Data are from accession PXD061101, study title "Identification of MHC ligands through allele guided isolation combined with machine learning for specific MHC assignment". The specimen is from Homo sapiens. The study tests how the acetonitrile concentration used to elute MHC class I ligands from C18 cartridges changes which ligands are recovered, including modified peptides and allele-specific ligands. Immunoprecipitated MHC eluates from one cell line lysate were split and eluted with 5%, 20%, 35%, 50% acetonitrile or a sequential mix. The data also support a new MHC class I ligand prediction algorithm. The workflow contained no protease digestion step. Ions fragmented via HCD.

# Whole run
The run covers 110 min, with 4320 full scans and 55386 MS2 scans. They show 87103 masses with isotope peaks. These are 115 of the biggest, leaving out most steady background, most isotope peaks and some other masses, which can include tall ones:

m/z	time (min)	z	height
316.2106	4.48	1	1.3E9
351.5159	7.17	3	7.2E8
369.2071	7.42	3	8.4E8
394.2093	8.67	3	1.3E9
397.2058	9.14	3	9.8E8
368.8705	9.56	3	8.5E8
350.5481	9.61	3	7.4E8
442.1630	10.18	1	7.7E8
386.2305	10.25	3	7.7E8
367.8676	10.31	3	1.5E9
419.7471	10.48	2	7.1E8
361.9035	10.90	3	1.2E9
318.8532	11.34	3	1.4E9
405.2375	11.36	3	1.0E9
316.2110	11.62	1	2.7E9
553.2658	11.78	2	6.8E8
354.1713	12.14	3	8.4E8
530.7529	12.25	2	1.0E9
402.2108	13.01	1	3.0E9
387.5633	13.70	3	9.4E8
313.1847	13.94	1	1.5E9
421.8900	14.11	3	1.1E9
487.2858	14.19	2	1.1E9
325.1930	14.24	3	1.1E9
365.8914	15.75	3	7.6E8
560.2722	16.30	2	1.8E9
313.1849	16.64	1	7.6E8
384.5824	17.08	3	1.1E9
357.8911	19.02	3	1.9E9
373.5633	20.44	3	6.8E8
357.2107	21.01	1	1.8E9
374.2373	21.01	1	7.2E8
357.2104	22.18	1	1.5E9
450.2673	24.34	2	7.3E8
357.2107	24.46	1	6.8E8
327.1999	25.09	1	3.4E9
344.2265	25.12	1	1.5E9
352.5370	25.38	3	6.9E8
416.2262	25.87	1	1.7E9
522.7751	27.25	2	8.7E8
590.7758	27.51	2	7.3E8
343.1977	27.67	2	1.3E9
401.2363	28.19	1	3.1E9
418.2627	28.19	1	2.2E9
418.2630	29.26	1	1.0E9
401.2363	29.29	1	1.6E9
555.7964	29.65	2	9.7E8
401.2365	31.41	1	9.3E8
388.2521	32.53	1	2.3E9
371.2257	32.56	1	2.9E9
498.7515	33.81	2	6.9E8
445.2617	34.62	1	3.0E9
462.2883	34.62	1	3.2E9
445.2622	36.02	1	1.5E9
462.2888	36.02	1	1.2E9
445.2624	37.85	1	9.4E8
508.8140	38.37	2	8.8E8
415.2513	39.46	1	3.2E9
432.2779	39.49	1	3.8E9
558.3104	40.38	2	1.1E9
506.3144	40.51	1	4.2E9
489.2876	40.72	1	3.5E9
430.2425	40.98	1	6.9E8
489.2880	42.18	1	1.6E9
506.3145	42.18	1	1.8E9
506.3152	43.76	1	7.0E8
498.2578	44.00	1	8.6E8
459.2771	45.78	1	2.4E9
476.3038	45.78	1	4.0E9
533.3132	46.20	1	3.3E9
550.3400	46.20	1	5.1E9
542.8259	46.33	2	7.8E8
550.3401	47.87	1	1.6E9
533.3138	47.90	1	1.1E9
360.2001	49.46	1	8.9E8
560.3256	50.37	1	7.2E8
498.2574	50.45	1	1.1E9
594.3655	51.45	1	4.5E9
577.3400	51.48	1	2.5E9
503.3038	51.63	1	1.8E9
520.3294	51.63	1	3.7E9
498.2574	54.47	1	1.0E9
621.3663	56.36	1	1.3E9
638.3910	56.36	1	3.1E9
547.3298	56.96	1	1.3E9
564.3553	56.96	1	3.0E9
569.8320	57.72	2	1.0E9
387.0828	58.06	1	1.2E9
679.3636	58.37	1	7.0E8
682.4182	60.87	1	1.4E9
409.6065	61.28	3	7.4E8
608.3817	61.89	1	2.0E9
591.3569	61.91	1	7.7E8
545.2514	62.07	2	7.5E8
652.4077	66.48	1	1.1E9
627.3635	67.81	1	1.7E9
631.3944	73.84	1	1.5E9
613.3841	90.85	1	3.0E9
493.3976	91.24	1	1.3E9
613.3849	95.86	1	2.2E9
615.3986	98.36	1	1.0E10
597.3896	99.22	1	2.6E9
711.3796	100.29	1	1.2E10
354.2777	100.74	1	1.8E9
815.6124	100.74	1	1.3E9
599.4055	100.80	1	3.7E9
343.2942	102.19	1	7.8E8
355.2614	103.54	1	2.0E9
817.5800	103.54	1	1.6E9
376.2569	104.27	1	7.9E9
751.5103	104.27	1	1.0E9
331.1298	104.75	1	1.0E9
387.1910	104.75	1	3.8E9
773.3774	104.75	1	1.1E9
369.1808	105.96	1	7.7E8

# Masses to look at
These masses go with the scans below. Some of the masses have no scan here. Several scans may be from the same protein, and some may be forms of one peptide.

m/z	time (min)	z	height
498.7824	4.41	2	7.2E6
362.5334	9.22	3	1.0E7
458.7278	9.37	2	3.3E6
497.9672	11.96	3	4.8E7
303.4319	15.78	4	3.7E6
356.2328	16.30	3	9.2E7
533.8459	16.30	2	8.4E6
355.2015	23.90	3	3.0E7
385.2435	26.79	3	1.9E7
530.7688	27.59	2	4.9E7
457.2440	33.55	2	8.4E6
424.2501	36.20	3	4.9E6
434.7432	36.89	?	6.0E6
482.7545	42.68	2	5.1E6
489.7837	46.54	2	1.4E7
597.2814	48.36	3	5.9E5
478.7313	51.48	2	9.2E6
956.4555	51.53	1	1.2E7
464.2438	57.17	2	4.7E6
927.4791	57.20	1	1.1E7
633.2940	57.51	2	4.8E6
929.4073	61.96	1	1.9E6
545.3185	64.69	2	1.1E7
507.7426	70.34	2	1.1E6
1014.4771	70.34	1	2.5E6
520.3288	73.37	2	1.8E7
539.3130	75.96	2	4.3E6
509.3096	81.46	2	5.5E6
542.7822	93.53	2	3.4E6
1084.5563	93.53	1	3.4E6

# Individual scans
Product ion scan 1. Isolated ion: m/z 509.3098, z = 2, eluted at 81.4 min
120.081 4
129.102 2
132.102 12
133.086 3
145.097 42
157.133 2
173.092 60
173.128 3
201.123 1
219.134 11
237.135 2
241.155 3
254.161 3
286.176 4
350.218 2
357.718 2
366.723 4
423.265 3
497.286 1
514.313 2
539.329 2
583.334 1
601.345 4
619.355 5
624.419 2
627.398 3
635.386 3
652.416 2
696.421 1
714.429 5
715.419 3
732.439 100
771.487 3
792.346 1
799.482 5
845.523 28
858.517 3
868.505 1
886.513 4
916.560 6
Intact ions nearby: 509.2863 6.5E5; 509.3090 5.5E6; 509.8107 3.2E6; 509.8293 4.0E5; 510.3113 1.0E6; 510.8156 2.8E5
Sequence: TALPRIFSL (99%)
What each peak is: 120.081 is F immonium, 132.102 is y1, 145.097 is a2, 173.092 is b2, 201.123 is y2-H2O, 219.134 is y2, 254.161 is PR internal, 286.176 is b3, 357.718 is y6-H2O 2+, 366.723 is y6 2+, 423.265 is y7 2+, 514.313 is PRIF internal, 539.329 is b5, 601.345 is PRIFS internal, 624.419 is a6, 635.386 is y5, 652.416 is b6, 714.429 is y6-H2O, 715.419 is y6-NH3, 732.439 is y6, 771.487 is a7, 799.482 is b7, 845.523 is y7, 858.517 is a8, 868.505 is b8-H2O, 886.513 is b8, 916.560 is y8

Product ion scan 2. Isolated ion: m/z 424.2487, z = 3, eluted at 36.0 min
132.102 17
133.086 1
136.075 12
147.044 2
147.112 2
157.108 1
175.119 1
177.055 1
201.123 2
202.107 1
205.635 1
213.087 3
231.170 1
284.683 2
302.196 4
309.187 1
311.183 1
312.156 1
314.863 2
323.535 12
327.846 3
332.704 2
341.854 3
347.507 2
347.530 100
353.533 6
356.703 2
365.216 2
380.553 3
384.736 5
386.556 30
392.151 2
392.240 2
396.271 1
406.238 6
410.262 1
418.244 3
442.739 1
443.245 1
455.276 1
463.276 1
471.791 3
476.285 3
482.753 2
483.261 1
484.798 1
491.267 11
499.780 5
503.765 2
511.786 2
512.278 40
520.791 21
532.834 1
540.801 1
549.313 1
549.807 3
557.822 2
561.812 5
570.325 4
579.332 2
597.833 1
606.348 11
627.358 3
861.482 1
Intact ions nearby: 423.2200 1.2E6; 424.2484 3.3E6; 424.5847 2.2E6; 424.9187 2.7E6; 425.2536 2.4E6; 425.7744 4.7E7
Sequence: RPRYRVPDVL (99%)
What each peak is: 132.102 is y1, 136.075 is Y immonium, 205.635 is b3 2+, 231.170 is y2, 312.156 is VPD internal, 356.703 is b5-NH3 2+, 365.216 is b5 2+, 406.238 is b6-NH3 2+, 410.262 is b3, 418.244 is parent-H2O 3+, 443.245 is y4, 463.276 is b7 2+, 511.786 is b8-H2O 2+, 512.278 is b8-NH3 2+, 520.791 is b8 2+, 549.313 is y9-NH3 2+, 557.822 is y9 2+, 561.812 is b9-NH3 2+, 570.325 is b9 2+, 861.482 is y7

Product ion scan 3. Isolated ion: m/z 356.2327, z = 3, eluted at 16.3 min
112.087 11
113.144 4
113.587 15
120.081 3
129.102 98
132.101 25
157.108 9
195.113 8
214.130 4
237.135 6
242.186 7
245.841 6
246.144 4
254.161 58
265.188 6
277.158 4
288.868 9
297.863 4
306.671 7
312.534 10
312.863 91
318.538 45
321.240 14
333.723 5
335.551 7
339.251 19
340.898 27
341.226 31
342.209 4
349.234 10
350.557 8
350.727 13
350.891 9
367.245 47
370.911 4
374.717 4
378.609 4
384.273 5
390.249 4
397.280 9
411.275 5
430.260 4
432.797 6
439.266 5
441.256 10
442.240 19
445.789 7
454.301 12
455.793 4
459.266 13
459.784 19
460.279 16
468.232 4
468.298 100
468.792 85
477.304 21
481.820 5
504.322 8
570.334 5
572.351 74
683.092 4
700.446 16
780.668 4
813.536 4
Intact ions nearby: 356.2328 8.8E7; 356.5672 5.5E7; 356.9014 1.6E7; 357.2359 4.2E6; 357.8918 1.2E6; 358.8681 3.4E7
Sequence: RPLKGRINL (99%)
What each peak is: 112.087 is R-NH3 immonium, 132.101 is y1, 237.135 is b2-NH3, 246.144 is y2, 254.161 is b2, 339.251 is a3, 342.209 is y6-NH3 2+, 349.234 is b3-H2O, 350.557 is parent-NH3 3+, 350.727 is y6 2+, 350.891 is parent-NH3 3+ iso1, 367.245 is b3, 411.275 is b7 2+, 441.256 is GRIN internal, 455.793 is y8 2+, 459.784 is b8-NH3 2+, 468.298 is b8 2+, 572.351 is y5, 700.446 is y6, 813.536 is y7

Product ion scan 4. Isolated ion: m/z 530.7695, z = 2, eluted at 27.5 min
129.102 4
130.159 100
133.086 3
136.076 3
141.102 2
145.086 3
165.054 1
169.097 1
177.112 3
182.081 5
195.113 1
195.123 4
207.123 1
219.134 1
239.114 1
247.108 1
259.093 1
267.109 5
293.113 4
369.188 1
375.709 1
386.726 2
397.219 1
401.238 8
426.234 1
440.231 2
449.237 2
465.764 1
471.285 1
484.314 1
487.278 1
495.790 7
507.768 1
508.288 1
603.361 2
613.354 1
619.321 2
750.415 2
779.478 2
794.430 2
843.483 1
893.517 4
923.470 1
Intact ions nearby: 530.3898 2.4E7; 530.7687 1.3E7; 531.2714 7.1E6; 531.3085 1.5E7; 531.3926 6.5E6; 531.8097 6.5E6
Sequence: HELKIEEY (90%)
What each peak is: 136.076 is Y immonium, 182.081 is y1, 239.114 is a2, 267.109 is b2, 293.113 is y2-H2O, 375.709 is b6 2+, 440.231 is b7 2+, 508.288 is b4, 603.361 is b5-H2O, 750.415 is b6, 794.430 is y6, 923.470 is y7

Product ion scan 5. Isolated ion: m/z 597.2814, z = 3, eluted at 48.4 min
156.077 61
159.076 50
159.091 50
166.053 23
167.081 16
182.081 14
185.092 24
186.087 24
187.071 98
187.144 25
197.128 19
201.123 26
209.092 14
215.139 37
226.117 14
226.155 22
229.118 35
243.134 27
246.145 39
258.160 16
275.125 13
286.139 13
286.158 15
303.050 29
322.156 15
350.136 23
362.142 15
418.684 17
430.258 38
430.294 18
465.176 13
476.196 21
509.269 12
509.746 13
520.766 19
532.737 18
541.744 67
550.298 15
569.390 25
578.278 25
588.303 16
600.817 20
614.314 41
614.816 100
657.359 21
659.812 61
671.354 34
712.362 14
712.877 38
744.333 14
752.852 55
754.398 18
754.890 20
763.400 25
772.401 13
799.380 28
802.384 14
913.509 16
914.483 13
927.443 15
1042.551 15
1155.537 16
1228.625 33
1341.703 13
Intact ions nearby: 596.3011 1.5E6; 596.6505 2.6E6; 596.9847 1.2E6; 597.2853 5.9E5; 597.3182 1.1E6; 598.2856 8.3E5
Sequence: GEVWYDIQSYQKHH (99%)
What each peak is: 156.077 is y1, 159.076 is a2, 159.091 is W immonium, 187.071 is b2, 275.125 is y2-H2O, 286.139 is b3, 465.176 is WYD internal, 520.766 is y8 2+, 578.278 is y9 2+, 659.812 is y10 2+, 744.333 is y11-NH3 2+, 752.852 is y11 2+, 799.380 is y6, 802.384 is y12 2+, 927.443 is y7

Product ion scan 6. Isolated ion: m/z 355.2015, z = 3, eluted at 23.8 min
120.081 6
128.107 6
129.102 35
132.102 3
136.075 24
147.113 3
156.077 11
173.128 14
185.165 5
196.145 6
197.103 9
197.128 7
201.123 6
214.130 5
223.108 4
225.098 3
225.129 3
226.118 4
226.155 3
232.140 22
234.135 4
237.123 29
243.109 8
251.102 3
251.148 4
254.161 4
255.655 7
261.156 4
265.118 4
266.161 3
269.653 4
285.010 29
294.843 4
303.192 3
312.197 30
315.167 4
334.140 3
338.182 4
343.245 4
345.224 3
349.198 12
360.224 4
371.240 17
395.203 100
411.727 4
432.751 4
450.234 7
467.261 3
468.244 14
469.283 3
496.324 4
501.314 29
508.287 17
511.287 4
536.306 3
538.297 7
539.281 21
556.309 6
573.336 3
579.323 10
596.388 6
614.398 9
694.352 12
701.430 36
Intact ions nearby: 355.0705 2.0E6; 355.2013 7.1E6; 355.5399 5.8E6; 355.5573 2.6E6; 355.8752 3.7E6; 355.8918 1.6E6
Sequence: QIKDAIGRY (99%)
What each peak is: 136.075 is Y immonium, 234.135 is b4-H2O 2+, 269.653 is b5-H2O 2+, 315.167 is KDA internal, 338.182 is y2, 349.198 is parent-H2O 3+, 395.203 is y3, 411.727 is y7 2+, 467.261 is b4-H2O, 468.244 is b4-NH3, 508.287 is y4, 538.297 is b5-H2O, 539.281 is b5-NH3, 556.309 is b5, 579.323 is y5, 694.352 is y6

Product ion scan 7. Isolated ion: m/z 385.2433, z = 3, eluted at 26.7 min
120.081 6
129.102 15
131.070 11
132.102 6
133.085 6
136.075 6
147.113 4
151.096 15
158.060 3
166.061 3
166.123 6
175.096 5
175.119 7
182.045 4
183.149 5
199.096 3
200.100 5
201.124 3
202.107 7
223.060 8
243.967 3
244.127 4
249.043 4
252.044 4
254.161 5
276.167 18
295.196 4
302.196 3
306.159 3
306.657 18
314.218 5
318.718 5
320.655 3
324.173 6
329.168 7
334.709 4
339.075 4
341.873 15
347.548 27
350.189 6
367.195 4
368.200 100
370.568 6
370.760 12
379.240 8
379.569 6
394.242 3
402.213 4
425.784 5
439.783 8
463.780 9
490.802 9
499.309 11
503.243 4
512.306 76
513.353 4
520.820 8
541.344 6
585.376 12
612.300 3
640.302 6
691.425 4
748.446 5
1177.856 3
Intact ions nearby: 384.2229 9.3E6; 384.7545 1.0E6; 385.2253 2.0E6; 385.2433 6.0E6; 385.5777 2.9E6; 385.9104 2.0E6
Sequence: IPRIRIETR (99%)
What each peak is: 175.119 is y1, 183.149 is a2, 276.167 is y2, 318.718 is b5 2+, 347.548 is y8 3+, 379.240 is parent-H2O 3+, 379.569 is parent-NH3 3+, 394.242 is y6 2+, 439.783 is b7 2+, 463.780 is y7-NH3 2+, 512.306 is y8-NH3 2+, 520.820 is y8 2+

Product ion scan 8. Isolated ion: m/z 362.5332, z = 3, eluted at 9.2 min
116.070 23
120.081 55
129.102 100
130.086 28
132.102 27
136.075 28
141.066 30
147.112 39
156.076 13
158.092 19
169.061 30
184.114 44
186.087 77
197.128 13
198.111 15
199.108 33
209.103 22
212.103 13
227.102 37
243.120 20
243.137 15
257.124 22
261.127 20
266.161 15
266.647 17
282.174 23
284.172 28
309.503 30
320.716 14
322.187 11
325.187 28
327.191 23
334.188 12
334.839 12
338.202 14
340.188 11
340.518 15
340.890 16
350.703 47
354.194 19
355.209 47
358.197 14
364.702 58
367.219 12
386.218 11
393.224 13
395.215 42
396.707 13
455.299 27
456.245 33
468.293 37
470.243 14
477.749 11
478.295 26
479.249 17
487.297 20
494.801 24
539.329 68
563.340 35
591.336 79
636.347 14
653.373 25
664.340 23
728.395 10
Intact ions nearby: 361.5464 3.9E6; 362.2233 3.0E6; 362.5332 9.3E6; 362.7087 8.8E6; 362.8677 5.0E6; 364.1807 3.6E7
Sequence: RTHPVHPEL (98%)
What each peak is: 132.102 is y1, 198.111 is b3 2+, 243.137 is y2-H2O, 340.188 is y3-H2O, 358.197 is y3, 364.702 is b6 2+, 367.219 is a3, 395.215 is b3, 456.245 is y8-H2O 2+, 477.749 is b8 2+, 563.340 is a5, 591.336 is b5, 728.395 is b6

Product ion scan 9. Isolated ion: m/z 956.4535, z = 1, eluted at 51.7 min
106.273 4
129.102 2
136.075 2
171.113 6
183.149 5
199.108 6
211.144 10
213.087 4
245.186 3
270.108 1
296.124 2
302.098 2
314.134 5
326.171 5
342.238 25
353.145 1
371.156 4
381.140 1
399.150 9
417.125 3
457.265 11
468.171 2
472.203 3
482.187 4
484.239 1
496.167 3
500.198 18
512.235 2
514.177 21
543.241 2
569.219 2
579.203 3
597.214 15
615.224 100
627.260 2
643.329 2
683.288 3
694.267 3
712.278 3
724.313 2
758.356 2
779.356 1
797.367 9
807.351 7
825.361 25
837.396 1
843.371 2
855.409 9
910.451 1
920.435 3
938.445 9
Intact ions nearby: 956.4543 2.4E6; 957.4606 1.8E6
Sequence: TPDGEDPLL (99%)
What each peak is: 171.113 is a2, 183.149 is PL-CO internal, 199.108 is b2, 211.144 is PL internal, 213.087 is PD internal, 245.186 is y2, 270.108 is PDG internal, 302.098 is DGE internal, 314.134 is b3, 326.171 is DPL internal, 342.238 is y3, 353.145 is b4-H2O, 371.156 is b4, 399.150 is PDGE internal, 417.125 is DGED internal, 457.265 is y4, 472.203 is a5, 482.187 is b5-H2O, 500.198 is b5, 514.177 is PDGED internal, 597.214 is b6-H2O, 615.224 is b6, 643.329 is y6, 694.267 is b7-H2O, 712.278 is b7, 758.356 is y7, 797.367 is a8, 807.351 is b8-H2O, 825.361 is b8, 837.396 is y8-H2O, 855.409 is y8, 938.445 is parent-H2O

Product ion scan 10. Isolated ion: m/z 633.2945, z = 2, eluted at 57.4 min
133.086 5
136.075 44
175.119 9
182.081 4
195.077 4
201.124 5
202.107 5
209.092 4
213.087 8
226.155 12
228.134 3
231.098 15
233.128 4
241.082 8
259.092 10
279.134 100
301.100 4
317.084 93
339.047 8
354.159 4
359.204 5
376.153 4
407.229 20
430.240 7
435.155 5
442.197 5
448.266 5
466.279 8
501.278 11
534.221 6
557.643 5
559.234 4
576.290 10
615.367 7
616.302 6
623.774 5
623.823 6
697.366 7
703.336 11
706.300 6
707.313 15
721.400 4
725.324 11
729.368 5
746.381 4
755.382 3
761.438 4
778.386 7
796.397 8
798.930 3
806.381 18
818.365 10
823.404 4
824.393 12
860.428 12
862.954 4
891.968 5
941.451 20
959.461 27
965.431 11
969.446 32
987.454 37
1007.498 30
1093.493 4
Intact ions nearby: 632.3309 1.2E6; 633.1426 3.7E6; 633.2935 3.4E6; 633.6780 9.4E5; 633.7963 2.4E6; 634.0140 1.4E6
Sequence: EEFYRVYPY (99%)
What each peak is: 136.075 is Y immonium, 182.081 is y1, 231.098 is a2, 241.082 is b2-H2O, 259.092 is b2, 279.134 is y2, 354.159 is b5-H2O 2+, 442.197 is y3, 697.366 is y5, 707.313 is b5-H2O, 725.324 is b5, 796.397 is a6, 806.381 is b6-H2O, 824.393 is b6, 860.428 is y6, 959.461 is a7, 969.446 is b7-H2O, 987.454 is b7, 1007.498 is y7

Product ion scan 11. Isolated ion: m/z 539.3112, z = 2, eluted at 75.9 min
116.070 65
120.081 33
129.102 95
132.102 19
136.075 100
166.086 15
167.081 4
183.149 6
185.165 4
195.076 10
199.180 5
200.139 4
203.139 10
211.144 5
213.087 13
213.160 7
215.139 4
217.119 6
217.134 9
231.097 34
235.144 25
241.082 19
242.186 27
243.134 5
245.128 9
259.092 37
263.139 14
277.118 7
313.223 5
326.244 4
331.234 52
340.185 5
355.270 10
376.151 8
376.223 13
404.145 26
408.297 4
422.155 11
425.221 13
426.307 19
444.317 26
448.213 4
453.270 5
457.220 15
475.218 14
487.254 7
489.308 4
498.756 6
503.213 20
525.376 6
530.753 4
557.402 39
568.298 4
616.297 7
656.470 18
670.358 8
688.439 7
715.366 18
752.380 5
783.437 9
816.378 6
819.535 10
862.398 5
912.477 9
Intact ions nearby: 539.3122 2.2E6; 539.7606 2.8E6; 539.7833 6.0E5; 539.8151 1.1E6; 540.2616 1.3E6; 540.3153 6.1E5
Sequence: EEYVLLKAL (99%)
What each peak is: 132.102 is y1, 136.075 is Y immonium, 185.165 is VL-CO internal, 200.139 is KA internal, 203.139 is y2, 213.160 is VL internal, 231.097 is a2, 235.144 is YV-CO internal, 241.082 is b2-H2O, 242.186 is LK internal, 259.092 is b2, 263.139 is YV internal, 313.223 is y3-H2O, 326.244 is VLL internal, 331.234 is y3, 355.270 is LLK internal, 376.223 is YVL internal, 404.145 is b3-H2O, 422.155 is b3, 426.307 is y4-H2O, 444.317 is y4, 489.308 is YVLL internal, 503.213 is b4-H2O, 557.402 is y5, 616.297 is b5-H2O, 656.470 is y6, 819.535 is y7

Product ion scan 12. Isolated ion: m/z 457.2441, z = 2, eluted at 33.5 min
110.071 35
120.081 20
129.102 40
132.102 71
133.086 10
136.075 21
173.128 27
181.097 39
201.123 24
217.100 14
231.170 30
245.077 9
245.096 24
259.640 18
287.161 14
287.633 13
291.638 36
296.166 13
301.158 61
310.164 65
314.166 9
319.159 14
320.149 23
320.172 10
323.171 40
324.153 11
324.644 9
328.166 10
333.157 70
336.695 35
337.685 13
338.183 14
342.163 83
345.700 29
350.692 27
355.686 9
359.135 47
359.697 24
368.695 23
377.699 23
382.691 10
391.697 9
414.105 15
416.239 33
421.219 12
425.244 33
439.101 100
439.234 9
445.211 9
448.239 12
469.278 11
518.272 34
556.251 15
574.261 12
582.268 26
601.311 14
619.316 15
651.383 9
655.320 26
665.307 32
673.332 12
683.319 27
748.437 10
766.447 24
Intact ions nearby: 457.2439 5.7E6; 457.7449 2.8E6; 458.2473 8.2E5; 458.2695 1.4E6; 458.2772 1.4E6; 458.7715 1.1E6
Sequence: M(ox)PTVHTVL (99%)
What each peak is: 110.071 is H immonium, 132.102 is y1, 181.097 is b2-CH4SO, 217.100 is a2, 231.170 is y2, 245.096 is b2, 291.638 is b5 2+, 320.172 is TVH-H2O internal, 333.157 is b6-H2O 2+, 338.183 is TVH internal, 342.163 is b6 2+, 382.691 is b7-H2O 2+, 391.697 is b7 2+, 425.244 is parent-CH4SO 2+, 445.211 is b4, 448.239 is parent-H2O 2+, 469.278 is y4, 518.272 is b5-CH4SO, 582.268 is b5, 619.316 is b6-CH4SO, 651.383 is y6-H2O, 655.320 is a6, 665.307 is b6-H2O, 683.319 is b6, 748.437 is y7-H2O, 766.447 is y7

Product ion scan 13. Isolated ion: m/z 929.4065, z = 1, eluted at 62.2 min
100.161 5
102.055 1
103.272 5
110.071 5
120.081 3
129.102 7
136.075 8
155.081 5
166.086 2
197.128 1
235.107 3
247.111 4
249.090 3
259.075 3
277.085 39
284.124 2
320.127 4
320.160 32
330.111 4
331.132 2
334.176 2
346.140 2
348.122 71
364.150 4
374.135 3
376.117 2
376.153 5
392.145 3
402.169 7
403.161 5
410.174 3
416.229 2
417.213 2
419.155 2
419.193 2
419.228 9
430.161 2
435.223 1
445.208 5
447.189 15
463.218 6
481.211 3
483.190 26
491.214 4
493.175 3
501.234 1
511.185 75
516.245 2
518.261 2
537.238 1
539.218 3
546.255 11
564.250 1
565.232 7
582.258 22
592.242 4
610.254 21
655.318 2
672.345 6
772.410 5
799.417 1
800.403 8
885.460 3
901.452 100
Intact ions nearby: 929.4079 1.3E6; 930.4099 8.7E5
Sequence: M(ox)EAYVPGF (99%)
What each peak is: 102.055 is E immonium, 120.081 is F immonium, 136.075 is Y immonium, 155.081 is PG internal, 166.086 is y1, 197.128 is VP internal, 235.107 is AY internal, 249.090 is a2, 277.085 is b2, 284.124 is b3-CH4SO, 320.127 is a3, 320.160 is y3, 334.176 is AYV internal, 346.140 is EAY-H2O internal, 348.122 is b3, 364.150 is EAY internal, 417.213 is YVPG internal, 419.228 is y4, 447.189 is b4-CH4SO, 463.218 is EAYV internal, 483.190 is a4, 493.175 is b4-H2O, 511.185 is b4, 546.255 is b5-CH4SO, 582.258 is a5, 592.242 is b5-H2O, 610.254 is b5

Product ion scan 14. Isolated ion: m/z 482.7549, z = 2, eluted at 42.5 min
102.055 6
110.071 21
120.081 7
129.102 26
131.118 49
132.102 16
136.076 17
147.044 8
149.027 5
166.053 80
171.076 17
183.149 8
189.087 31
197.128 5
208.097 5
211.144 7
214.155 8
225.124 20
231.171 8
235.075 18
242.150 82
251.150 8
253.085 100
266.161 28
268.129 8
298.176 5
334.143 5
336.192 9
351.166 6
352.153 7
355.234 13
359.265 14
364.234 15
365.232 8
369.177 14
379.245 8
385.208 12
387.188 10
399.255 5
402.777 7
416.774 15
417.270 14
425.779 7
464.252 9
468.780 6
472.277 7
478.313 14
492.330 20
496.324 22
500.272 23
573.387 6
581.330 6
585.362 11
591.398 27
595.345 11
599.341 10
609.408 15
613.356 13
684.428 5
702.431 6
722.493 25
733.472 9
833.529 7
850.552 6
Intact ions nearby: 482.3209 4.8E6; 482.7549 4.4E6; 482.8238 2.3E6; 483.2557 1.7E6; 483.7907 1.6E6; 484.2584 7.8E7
Sequence: LPSTTIVSM(ox) (99%)
What each peak is: 102.055 is y1-CH4SO, 166.053 is y1, 183.149 is a2, 189.087 is y2-CH4SO, 211.144 is b2, 235.075 is y2-H2O, 253.085 is y2, 298.176 is b3, 334.143 is y3-H2O, 352.153 is y3, 387.188 is PSTT internal, 472.277 is a5, 500.272 is b5, 585.362 is a6, 595.345 is b6-H2O, 599.341 is PSTTIV internal, 613.356 is b6

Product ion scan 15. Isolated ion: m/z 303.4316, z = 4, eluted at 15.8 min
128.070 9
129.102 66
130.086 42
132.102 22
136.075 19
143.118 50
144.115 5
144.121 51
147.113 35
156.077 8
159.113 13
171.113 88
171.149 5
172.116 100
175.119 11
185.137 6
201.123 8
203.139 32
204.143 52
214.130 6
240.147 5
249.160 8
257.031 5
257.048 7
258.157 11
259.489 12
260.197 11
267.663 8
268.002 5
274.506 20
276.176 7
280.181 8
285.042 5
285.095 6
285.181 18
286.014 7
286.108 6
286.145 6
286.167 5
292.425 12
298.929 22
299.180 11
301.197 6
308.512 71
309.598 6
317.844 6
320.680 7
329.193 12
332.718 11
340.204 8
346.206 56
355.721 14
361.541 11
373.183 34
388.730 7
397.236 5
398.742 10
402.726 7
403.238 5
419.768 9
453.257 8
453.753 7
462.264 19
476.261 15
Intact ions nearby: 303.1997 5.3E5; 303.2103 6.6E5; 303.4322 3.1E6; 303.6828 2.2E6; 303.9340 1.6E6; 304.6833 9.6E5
Sequence: RTDKRFFLK (99%)
What each peak is: 129.102 is y1-H2O, 130.086 is y1-NH3, 147.113 is y1, 240.147 is b2-H2O, 258.157 is b2, 260.197 is y2, 280.181 is y6 3+, 298.929 is parent-H2O 4+, 299.180 is parent-H2O 4+ iso1, 317.844 is b7 3+, 320.680 is b5-NH3 2+, 329.193 is b5 2+, 355.721 is y5 2+, 373.183 is b3, 402.726 is b6 2+, 419.768 is y6 2+, 476.261 is b7 2+

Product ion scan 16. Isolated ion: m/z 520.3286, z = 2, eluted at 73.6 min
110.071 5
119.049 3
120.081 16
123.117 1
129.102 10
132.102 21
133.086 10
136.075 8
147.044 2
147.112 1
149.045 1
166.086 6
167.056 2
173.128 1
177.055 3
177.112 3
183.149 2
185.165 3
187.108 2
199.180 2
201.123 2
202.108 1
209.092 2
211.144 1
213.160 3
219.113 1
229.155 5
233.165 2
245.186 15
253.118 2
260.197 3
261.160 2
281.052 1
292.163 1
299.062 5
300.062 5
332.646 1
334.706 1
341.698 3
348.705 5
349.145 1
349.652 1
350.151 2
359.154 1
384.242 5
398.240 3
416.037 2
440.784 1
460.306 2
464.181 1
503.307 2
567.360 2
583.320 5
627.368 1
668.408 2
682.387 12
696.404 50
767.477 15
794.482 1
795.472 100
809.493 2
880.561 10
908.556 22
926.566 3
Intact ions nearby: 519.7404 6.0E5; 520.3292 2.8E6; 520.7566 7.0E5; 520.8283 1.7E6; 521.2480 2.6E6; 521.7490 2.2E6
Sequence: IPRSLEVIL (99%)
What each peak is: 132.102 is y1, 173.128 is SL-CO internal, 183.149 is a2, 185.165 is VI-CO internal, 201.123 is SL internal, 211.144 is b2, 213.160 is VI internal, 245.186 is y2, 348.705 is b6 2+, 398.240 is b7 2+, 567.360 is b5, 583.320 is PRSLE internal, 668.408 is a6, 682.387 is PRSLEV internal, 696.404 is b6, 767.477 is a7, 795.472 is b7, 880.561 is a8, 908.556 is b8, 926.566 is y8

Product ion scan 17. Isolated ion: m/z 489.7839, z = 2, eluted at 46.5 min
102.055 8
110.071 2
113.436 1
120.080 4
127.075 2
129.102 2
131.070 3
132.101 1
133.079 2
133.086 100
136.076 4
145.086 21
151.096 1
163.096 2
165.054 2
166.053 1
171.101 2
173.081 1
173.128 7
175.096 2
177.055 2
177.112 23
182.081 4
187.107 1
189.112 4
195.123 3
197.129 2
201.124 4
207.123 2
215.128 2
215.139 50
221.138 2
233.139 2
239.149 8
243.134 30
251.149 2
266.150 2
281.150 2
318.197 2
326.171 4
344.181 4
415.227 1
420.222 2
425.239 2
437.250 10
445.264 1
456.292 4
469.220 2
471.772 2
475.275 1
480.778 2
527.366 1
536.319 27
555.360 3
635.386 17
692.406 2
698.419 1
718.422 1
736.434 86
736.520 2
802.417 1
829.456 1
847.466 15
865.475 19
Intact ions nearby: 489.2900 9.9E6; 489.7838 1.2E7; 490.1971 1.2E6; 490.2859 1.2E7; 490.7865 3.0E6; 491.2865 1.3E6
Sequence: LETVVRVY (99%)
What each peak is: 102.055 is E immonium, 136.076 is Y immonium, 173.128 is TV-CO internal, 182.081 is y1, 201.124 is TV internal, 215.139 is a2, 243.134 is b2, 281.150 is y2, 318.197 is y5 2+, 326.171 is b3-H2O, 344.181 is b3, 420.222 is y3-NH3, 425.239 is b4-H2O, 437.250 is y3, 456.292 is TVVR internal, 480.778 is parent-H2O 2+, 536.319 is y4, 635.386 is y5, 698.419 is b6, 718.422 is y6-H2O, 736.434 is y6, 847.466 is y7-H2O, 865.475 is y7

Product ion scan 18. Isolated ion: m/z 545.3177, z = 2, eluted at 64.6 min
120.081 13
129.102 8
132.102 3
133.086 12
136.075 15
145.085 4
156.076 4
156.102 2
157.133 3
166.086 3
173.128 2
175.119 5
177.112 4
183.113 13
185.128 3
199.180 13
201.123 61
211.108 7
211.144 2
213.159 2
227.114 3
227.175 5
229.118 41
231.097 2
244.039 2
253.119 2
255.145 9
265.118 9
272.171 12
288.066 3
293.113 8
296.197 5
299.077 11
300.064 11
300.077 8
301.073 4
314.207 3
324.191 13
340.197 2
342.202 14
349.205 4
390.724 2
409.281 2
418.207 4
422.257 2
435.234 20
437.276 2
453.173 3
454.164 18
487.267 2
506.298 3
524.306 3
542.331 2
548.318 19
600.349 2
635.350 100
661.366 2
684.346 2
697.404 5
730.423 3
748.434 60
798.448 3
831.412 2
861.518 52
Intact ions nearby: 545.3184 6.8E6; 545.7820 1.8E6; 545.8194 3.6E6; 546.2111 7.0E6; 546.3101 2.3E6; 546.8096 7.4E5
Sequence: EVLLSIYPR (99%)
What each peak is: 136.075 is Y immonium, 175.119 is y1, 199.180 is LL-CO internal, 201.123 is a2, 211.108 is b2-H2O, 213.159 is VL internal, 227.175 is LL internal, 229.118 is b2, 255.145 is y2-NH3, 272.171 is y2, 314.207 is a3, 324.191 is b3-H2O, 342.202 is b3, 418.207 is y3-NH3, 422.257 is y7-H2O 2+, 435.234 is y3, 437.276 is b4-H2O, 524.306 is b5-H2O, 548.318 is y4, 635.350 is y5, 730.423 is y6-H2O, 748.434 is y6, 861.518 is y7

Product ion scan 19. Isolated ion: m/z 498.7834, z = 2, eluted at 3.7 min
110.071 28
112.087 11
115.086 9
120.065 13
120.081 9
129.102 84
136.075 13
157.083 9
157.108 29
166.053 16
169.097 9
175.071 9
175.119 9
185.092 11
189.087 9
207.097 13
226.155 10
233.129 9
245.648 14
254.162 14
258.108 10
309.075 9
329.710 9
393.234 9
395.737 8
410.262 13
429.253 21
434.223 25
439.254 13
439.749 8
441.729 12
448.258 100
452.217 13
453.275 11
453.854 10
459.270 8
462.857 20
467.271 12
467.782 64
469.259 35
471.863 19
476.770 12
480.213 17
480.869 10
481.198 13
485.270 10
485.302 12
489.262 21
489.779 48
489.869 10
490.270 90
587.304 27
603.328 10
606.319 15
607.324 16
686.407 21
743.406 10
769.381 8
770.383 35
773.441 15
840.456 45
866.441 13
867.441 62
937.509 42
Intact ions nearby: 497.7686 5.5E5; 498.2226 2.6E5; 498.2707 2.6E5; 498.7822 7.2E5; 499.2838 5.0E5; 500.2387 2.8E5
Sequence: RPRPPVSST (98%)
What each peak is: 112.087 is R-NH3 immonium, 120.065 is y1, 189.087 is y2-H2O, 207.097 is y2, 245.648 is b4-NH3 2+, 254.162 is b2, 393.234 is b3-NH3, 395.737 is b7 2+, 410.262 is b3, 439.254 is b8 2+, 489.779 is parent-H2O 2+, 490.270 is parent-NH3 2+, 587.304 is y6, 686.407 is b6-NH3, 743.406 is y7, 773.441 is b7-NH3, 840.456 is y8

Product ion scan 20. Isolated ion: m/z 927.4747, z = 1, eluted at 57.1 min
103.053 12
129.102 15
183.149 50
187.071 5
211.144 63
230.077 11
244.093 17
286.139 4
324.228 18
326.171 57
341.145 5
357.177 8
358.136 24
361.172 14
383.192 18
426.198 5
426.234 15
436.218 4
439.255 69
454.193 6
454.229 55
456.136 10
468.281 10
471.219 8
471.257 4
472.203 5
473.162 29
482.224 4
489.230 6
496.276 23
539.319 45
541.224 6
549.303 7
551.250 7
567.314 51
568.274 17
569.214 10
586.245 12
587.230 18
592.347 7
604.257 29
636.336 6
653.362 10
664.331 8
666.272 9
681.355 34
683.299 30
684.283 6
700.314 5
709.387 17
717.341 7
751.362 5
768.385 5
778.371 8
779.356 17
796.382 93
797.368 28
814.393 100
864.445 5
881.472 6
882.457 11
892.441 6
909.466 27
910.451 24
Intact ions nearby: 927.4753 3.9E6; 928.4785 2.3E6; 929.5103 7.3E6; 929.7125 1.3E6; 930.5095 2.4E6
Sequence: LPIDGANDL (99%)
What each peak is: 183.149 is a2, 211.144 is b2, 230.077 is ND internal, 244.093 is DGA internal, 286.139 is IDG internal, 324.228 is b3, 326.171 is PID internal, 357.177 is IDGA internal, 358.136 is DGAN internal, 361.172 is y3, 383.192 is PIDG internal, 439.255 is b4, 454.229 is PIDGA internal, 468.281 is a5, 471.219 is y5-H2O, 472.203 is y5-NH3, 489.230 is y5, 496.276 is b5, 539.319 is a6, 549.303 is b6-H2O, 567.314 is b6, 568.274 is PIDGAN internal, 586.245 is y6-H2O, 587.230 is y6-NH3, 604.257 is y6, 653.362 is a7, 664.331 is b7-NH3, 681.355 is b7, 700.314 is y7-NH3, 717.341 is y7, 768.385 is a8, 778.371 is b8-H2O, 779.356 is b8-NH3, 796.382 is b8, 797.368 is y8-NH3, 814.393 is y8, 909.466 is parent-H2O, 910.451 is parent-NH3

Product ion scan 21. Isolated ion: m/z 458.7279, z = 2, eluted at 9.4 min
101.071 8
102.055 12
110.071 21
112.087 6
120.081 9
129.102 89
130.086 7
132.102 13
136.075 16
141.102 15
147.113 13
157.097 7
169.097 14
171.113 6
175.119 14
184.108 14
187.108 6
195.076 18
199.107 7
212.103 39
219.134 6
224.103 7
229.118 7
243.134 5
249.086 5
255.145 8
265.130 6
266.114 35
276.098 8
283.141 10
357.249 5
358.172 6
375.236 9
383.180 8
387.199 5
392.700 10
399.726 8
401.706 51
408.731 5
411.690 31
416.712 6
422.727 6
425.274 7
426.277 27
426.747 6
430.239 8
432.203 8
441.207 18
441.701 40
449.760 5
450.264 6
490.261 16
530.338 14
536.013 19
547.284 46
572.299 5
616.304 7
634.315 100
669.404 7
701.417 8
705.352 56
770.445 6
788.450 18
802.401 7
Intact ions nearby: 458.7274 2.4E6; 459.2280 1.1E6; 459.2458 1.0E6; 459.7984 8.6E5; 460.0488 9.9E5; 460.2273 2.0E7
Sequence: NPASGDRSL (99%)
What each peak is: 112.087 is R-NH3 immonium, 132.102 is y1, 141.102 is PA-CO internal, 169.097 is PA internal, 184.108 is a2, 195.076 is b2-NH3, 212.103 is b2, 219.134 is y2, 255.145 is a3, 265.130 is b3-H2O, 266.114 is b3-NH3, 283.141 is b3, 375.236 is y3, 392.700 is y8-H2O 2+, 401.706 is y8 2+, 490.261 is y4, 547.284 is y5, 616.304 is y6-H2O, 634.315 is y6, 705.352 is y7, 802.401 is y8

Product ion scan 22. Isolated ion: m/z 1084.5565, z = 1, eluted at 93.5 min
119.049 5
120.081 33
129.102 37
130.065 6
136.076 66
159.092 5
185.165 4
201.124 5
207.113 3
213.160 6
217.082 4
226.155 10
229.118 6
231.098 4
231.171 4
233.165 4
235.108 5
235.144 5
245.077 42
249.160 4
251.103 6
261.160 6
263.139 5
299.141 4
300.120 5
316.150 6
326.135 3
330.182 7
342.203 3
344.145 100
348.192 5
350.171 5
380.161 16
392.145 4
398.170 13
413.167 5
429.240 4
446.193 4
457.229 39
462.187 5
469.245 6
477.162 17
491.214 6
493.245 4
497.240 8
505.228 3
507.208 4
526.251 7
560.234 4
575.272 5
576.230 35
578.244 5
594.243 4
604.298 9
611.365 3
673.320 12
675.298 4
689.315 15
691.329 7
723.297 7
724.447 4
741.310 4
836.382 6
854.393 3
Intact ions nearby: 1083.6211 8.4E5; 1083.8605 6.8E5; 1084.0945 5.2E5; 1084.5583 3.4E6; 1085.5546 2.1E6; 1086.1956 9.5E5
Sequence: DEVIFSYVL (99%)
What each peak is: 120.081 is F immonium, 136.076 is Y immonium, 201.124 is EV-CO internal, 207.113 is FS-CO internal, 213.160 is y2-H2O, 217.082 is a2, 229.118 is EV internal, 231.171 is y2, 233.165 is IF-CO internal, 235.108 is FS internal, 235.144 is YV-CO internal, 245.077 is b2, 251.103 is SY internal, 261.160 is IF internal, 263.139 is YV internal, 316.150 is a3, 330.182 is IFS-H2O internal, 342.203 is EVI internal, 344.145 is b3, 348.192 is IFS internal, 350.171 is SYV internal, 380.161 is FSY-H2O internal, 398.170 is FSY internal, 457.229 is b4, 497.240 is FSYV internal, 604.298 is b5, 673.320 is b6-H2O, 691.329 is b6, 836.382 is b7-H2O, 854.393 is b7

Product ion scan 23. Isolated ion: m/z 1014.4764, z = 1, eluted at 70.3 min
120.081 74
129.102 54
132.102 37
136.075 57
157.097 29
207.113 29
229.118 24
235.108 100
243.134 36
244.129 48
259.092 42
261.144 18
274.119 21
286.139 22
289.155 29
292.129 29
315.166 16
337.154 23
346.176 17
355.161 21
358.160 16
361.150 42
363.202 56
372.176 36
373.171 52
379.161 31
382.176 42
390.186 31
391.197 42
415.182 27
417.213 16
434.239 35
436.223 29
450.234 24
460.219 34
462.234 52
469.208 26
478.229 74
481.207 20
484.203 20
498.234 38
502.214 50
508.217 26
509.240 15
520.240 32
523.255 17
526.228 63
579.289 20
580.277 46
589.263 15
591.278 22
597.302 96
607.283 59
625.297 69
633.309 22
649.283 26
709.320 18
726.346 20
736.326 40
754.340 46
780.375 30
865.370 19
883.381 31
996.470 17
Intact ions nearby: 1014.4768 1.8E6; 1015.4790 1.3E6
Sequence: YAFSGVEEL (99%)
What each peak is: 120.081 is F immonium, 132.102 is y1, 136.075 is Y immonium, 207.113 is a2, 235.108 is b2, 243.134 is y2-H2O, 244.129 is SGV internal, 261.144 is y2, 274.119 is FSG-H2O internal, 286.139 is GVE internal, 292.129 is FSG internal, 358.160 is VEE internal, 372.176 is y3-H2O, 373.171 is SGVE internal, 382.176 is b3, 390.186 is y3, 391.197 is FSGV internal, 415.182 is GVEE internal, 469.208 is b4, 498.234 is a5, 508.217 is b5-H2O, 526.228 is b5, 597.302 is a6, 607.283 is b6-H2O, 625.297 is b6, 633.309 is y6, 726.346 is a7, 736.326 is b7-H2O, 754.340 is b7, 780.375 is y7, 865.370 is b8-H2O, 883.381 is b8, 996.470 is parent-H2O

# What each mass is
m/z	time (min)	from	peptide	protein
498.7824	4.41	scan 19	RPRPPVSST	NCBP3
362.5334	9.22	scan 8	RTHPVHPEL	MCM6
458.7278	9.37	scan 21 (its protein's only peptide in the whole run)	NPASGDRSL	ZDHHC23 (rests on one peptide)
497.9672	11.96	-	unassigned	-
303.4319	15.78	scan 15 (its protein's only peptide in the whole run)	RTDKRFFLK	ORC5 (rests on one peptide)
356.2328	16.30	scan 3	RPLKGRINL	DHFR
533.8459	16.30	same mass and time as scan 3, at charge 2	RPLKGRINL	DHFR
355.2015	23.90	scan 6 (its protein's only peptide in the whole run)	QIKDAIGRY	TARS1 (rests on one peptide)
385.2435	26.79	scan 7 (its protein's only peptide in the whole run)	IPRIRIETR	DIS3 (rests on one peptide)
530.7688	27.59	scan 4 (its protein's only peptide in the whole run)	HELKIEEY	METTL25B (rests on one peptide)
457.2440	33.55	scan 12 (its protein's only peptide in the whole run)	M(ox)PTVHTVL	ADNP2 (rests on one peptide)
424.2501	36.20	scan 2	RPRYRVPDVL	GANAB
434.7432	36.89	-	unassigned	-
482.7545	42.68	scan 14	LPSTTIVSM(ox)	AGL
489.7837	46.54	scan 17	LETVVRVY	RABGAP1L
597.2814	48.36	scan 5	GEVWYDIQSYQKHH	GANAB
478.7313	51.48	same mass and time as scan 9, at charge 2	TPDGEDPLL	LRRC14B
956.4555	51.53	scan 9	TPDGEDPLL	LRRC14B
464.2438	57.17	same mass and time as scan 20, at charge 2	LPIDGANDL	OGA
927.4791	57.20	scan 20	LPIDGANDL	OGA
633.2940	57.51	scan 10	EEFYRVYPY	MCM6
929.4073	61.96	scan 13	M(ox)EAYVPGF	CUEDC2
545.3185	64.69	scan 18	EVLLSIYPR	TAP1
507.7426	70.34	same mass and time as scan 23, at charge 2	YAFSGVEEL	PCYOX1L
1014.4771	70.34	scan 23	YAFSGVEEL	PCYOX1L
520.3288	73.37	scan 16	IPRSLEVIL	MCM6
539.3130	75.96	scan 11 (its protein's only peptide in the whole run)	EEYVLLKAL	ESRRA (rests on one peptide)
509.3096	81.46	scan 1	TALPRIFSL	TAP1
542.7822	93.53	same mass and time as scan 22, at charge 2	DEVIFSYVL	CUEDC2
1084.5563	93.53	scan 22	DEVIFSYVL	CUEDC2

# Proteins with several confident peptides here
- Scans 1 and 18: 2 peptides of Antigen peptide transporter 1 (TAP1, Q03518). These scans cover residues 38-46 and 459-467 of its 748 residues.
- Scans 2 and 5: 2 peptides of Neutral alpha-glucosidase AB (GANAB, Q14697). These scans cover residues 110-119 and 773-786 of its 944 residues.
- Scans 8, 10 and 16: 3 peptides of DNA replication licensing factor MCM6 (MCM6, Q14566). These scans cover residues 81-89, 143-151 and 220-228 of its 821 residues.
- Scans 13 and 22: 2 peptides of CUE domain-containing protein 2 (CUEDC2, Q9H467). These scans cover residues 28-36 and 61-68 of its 287 residues.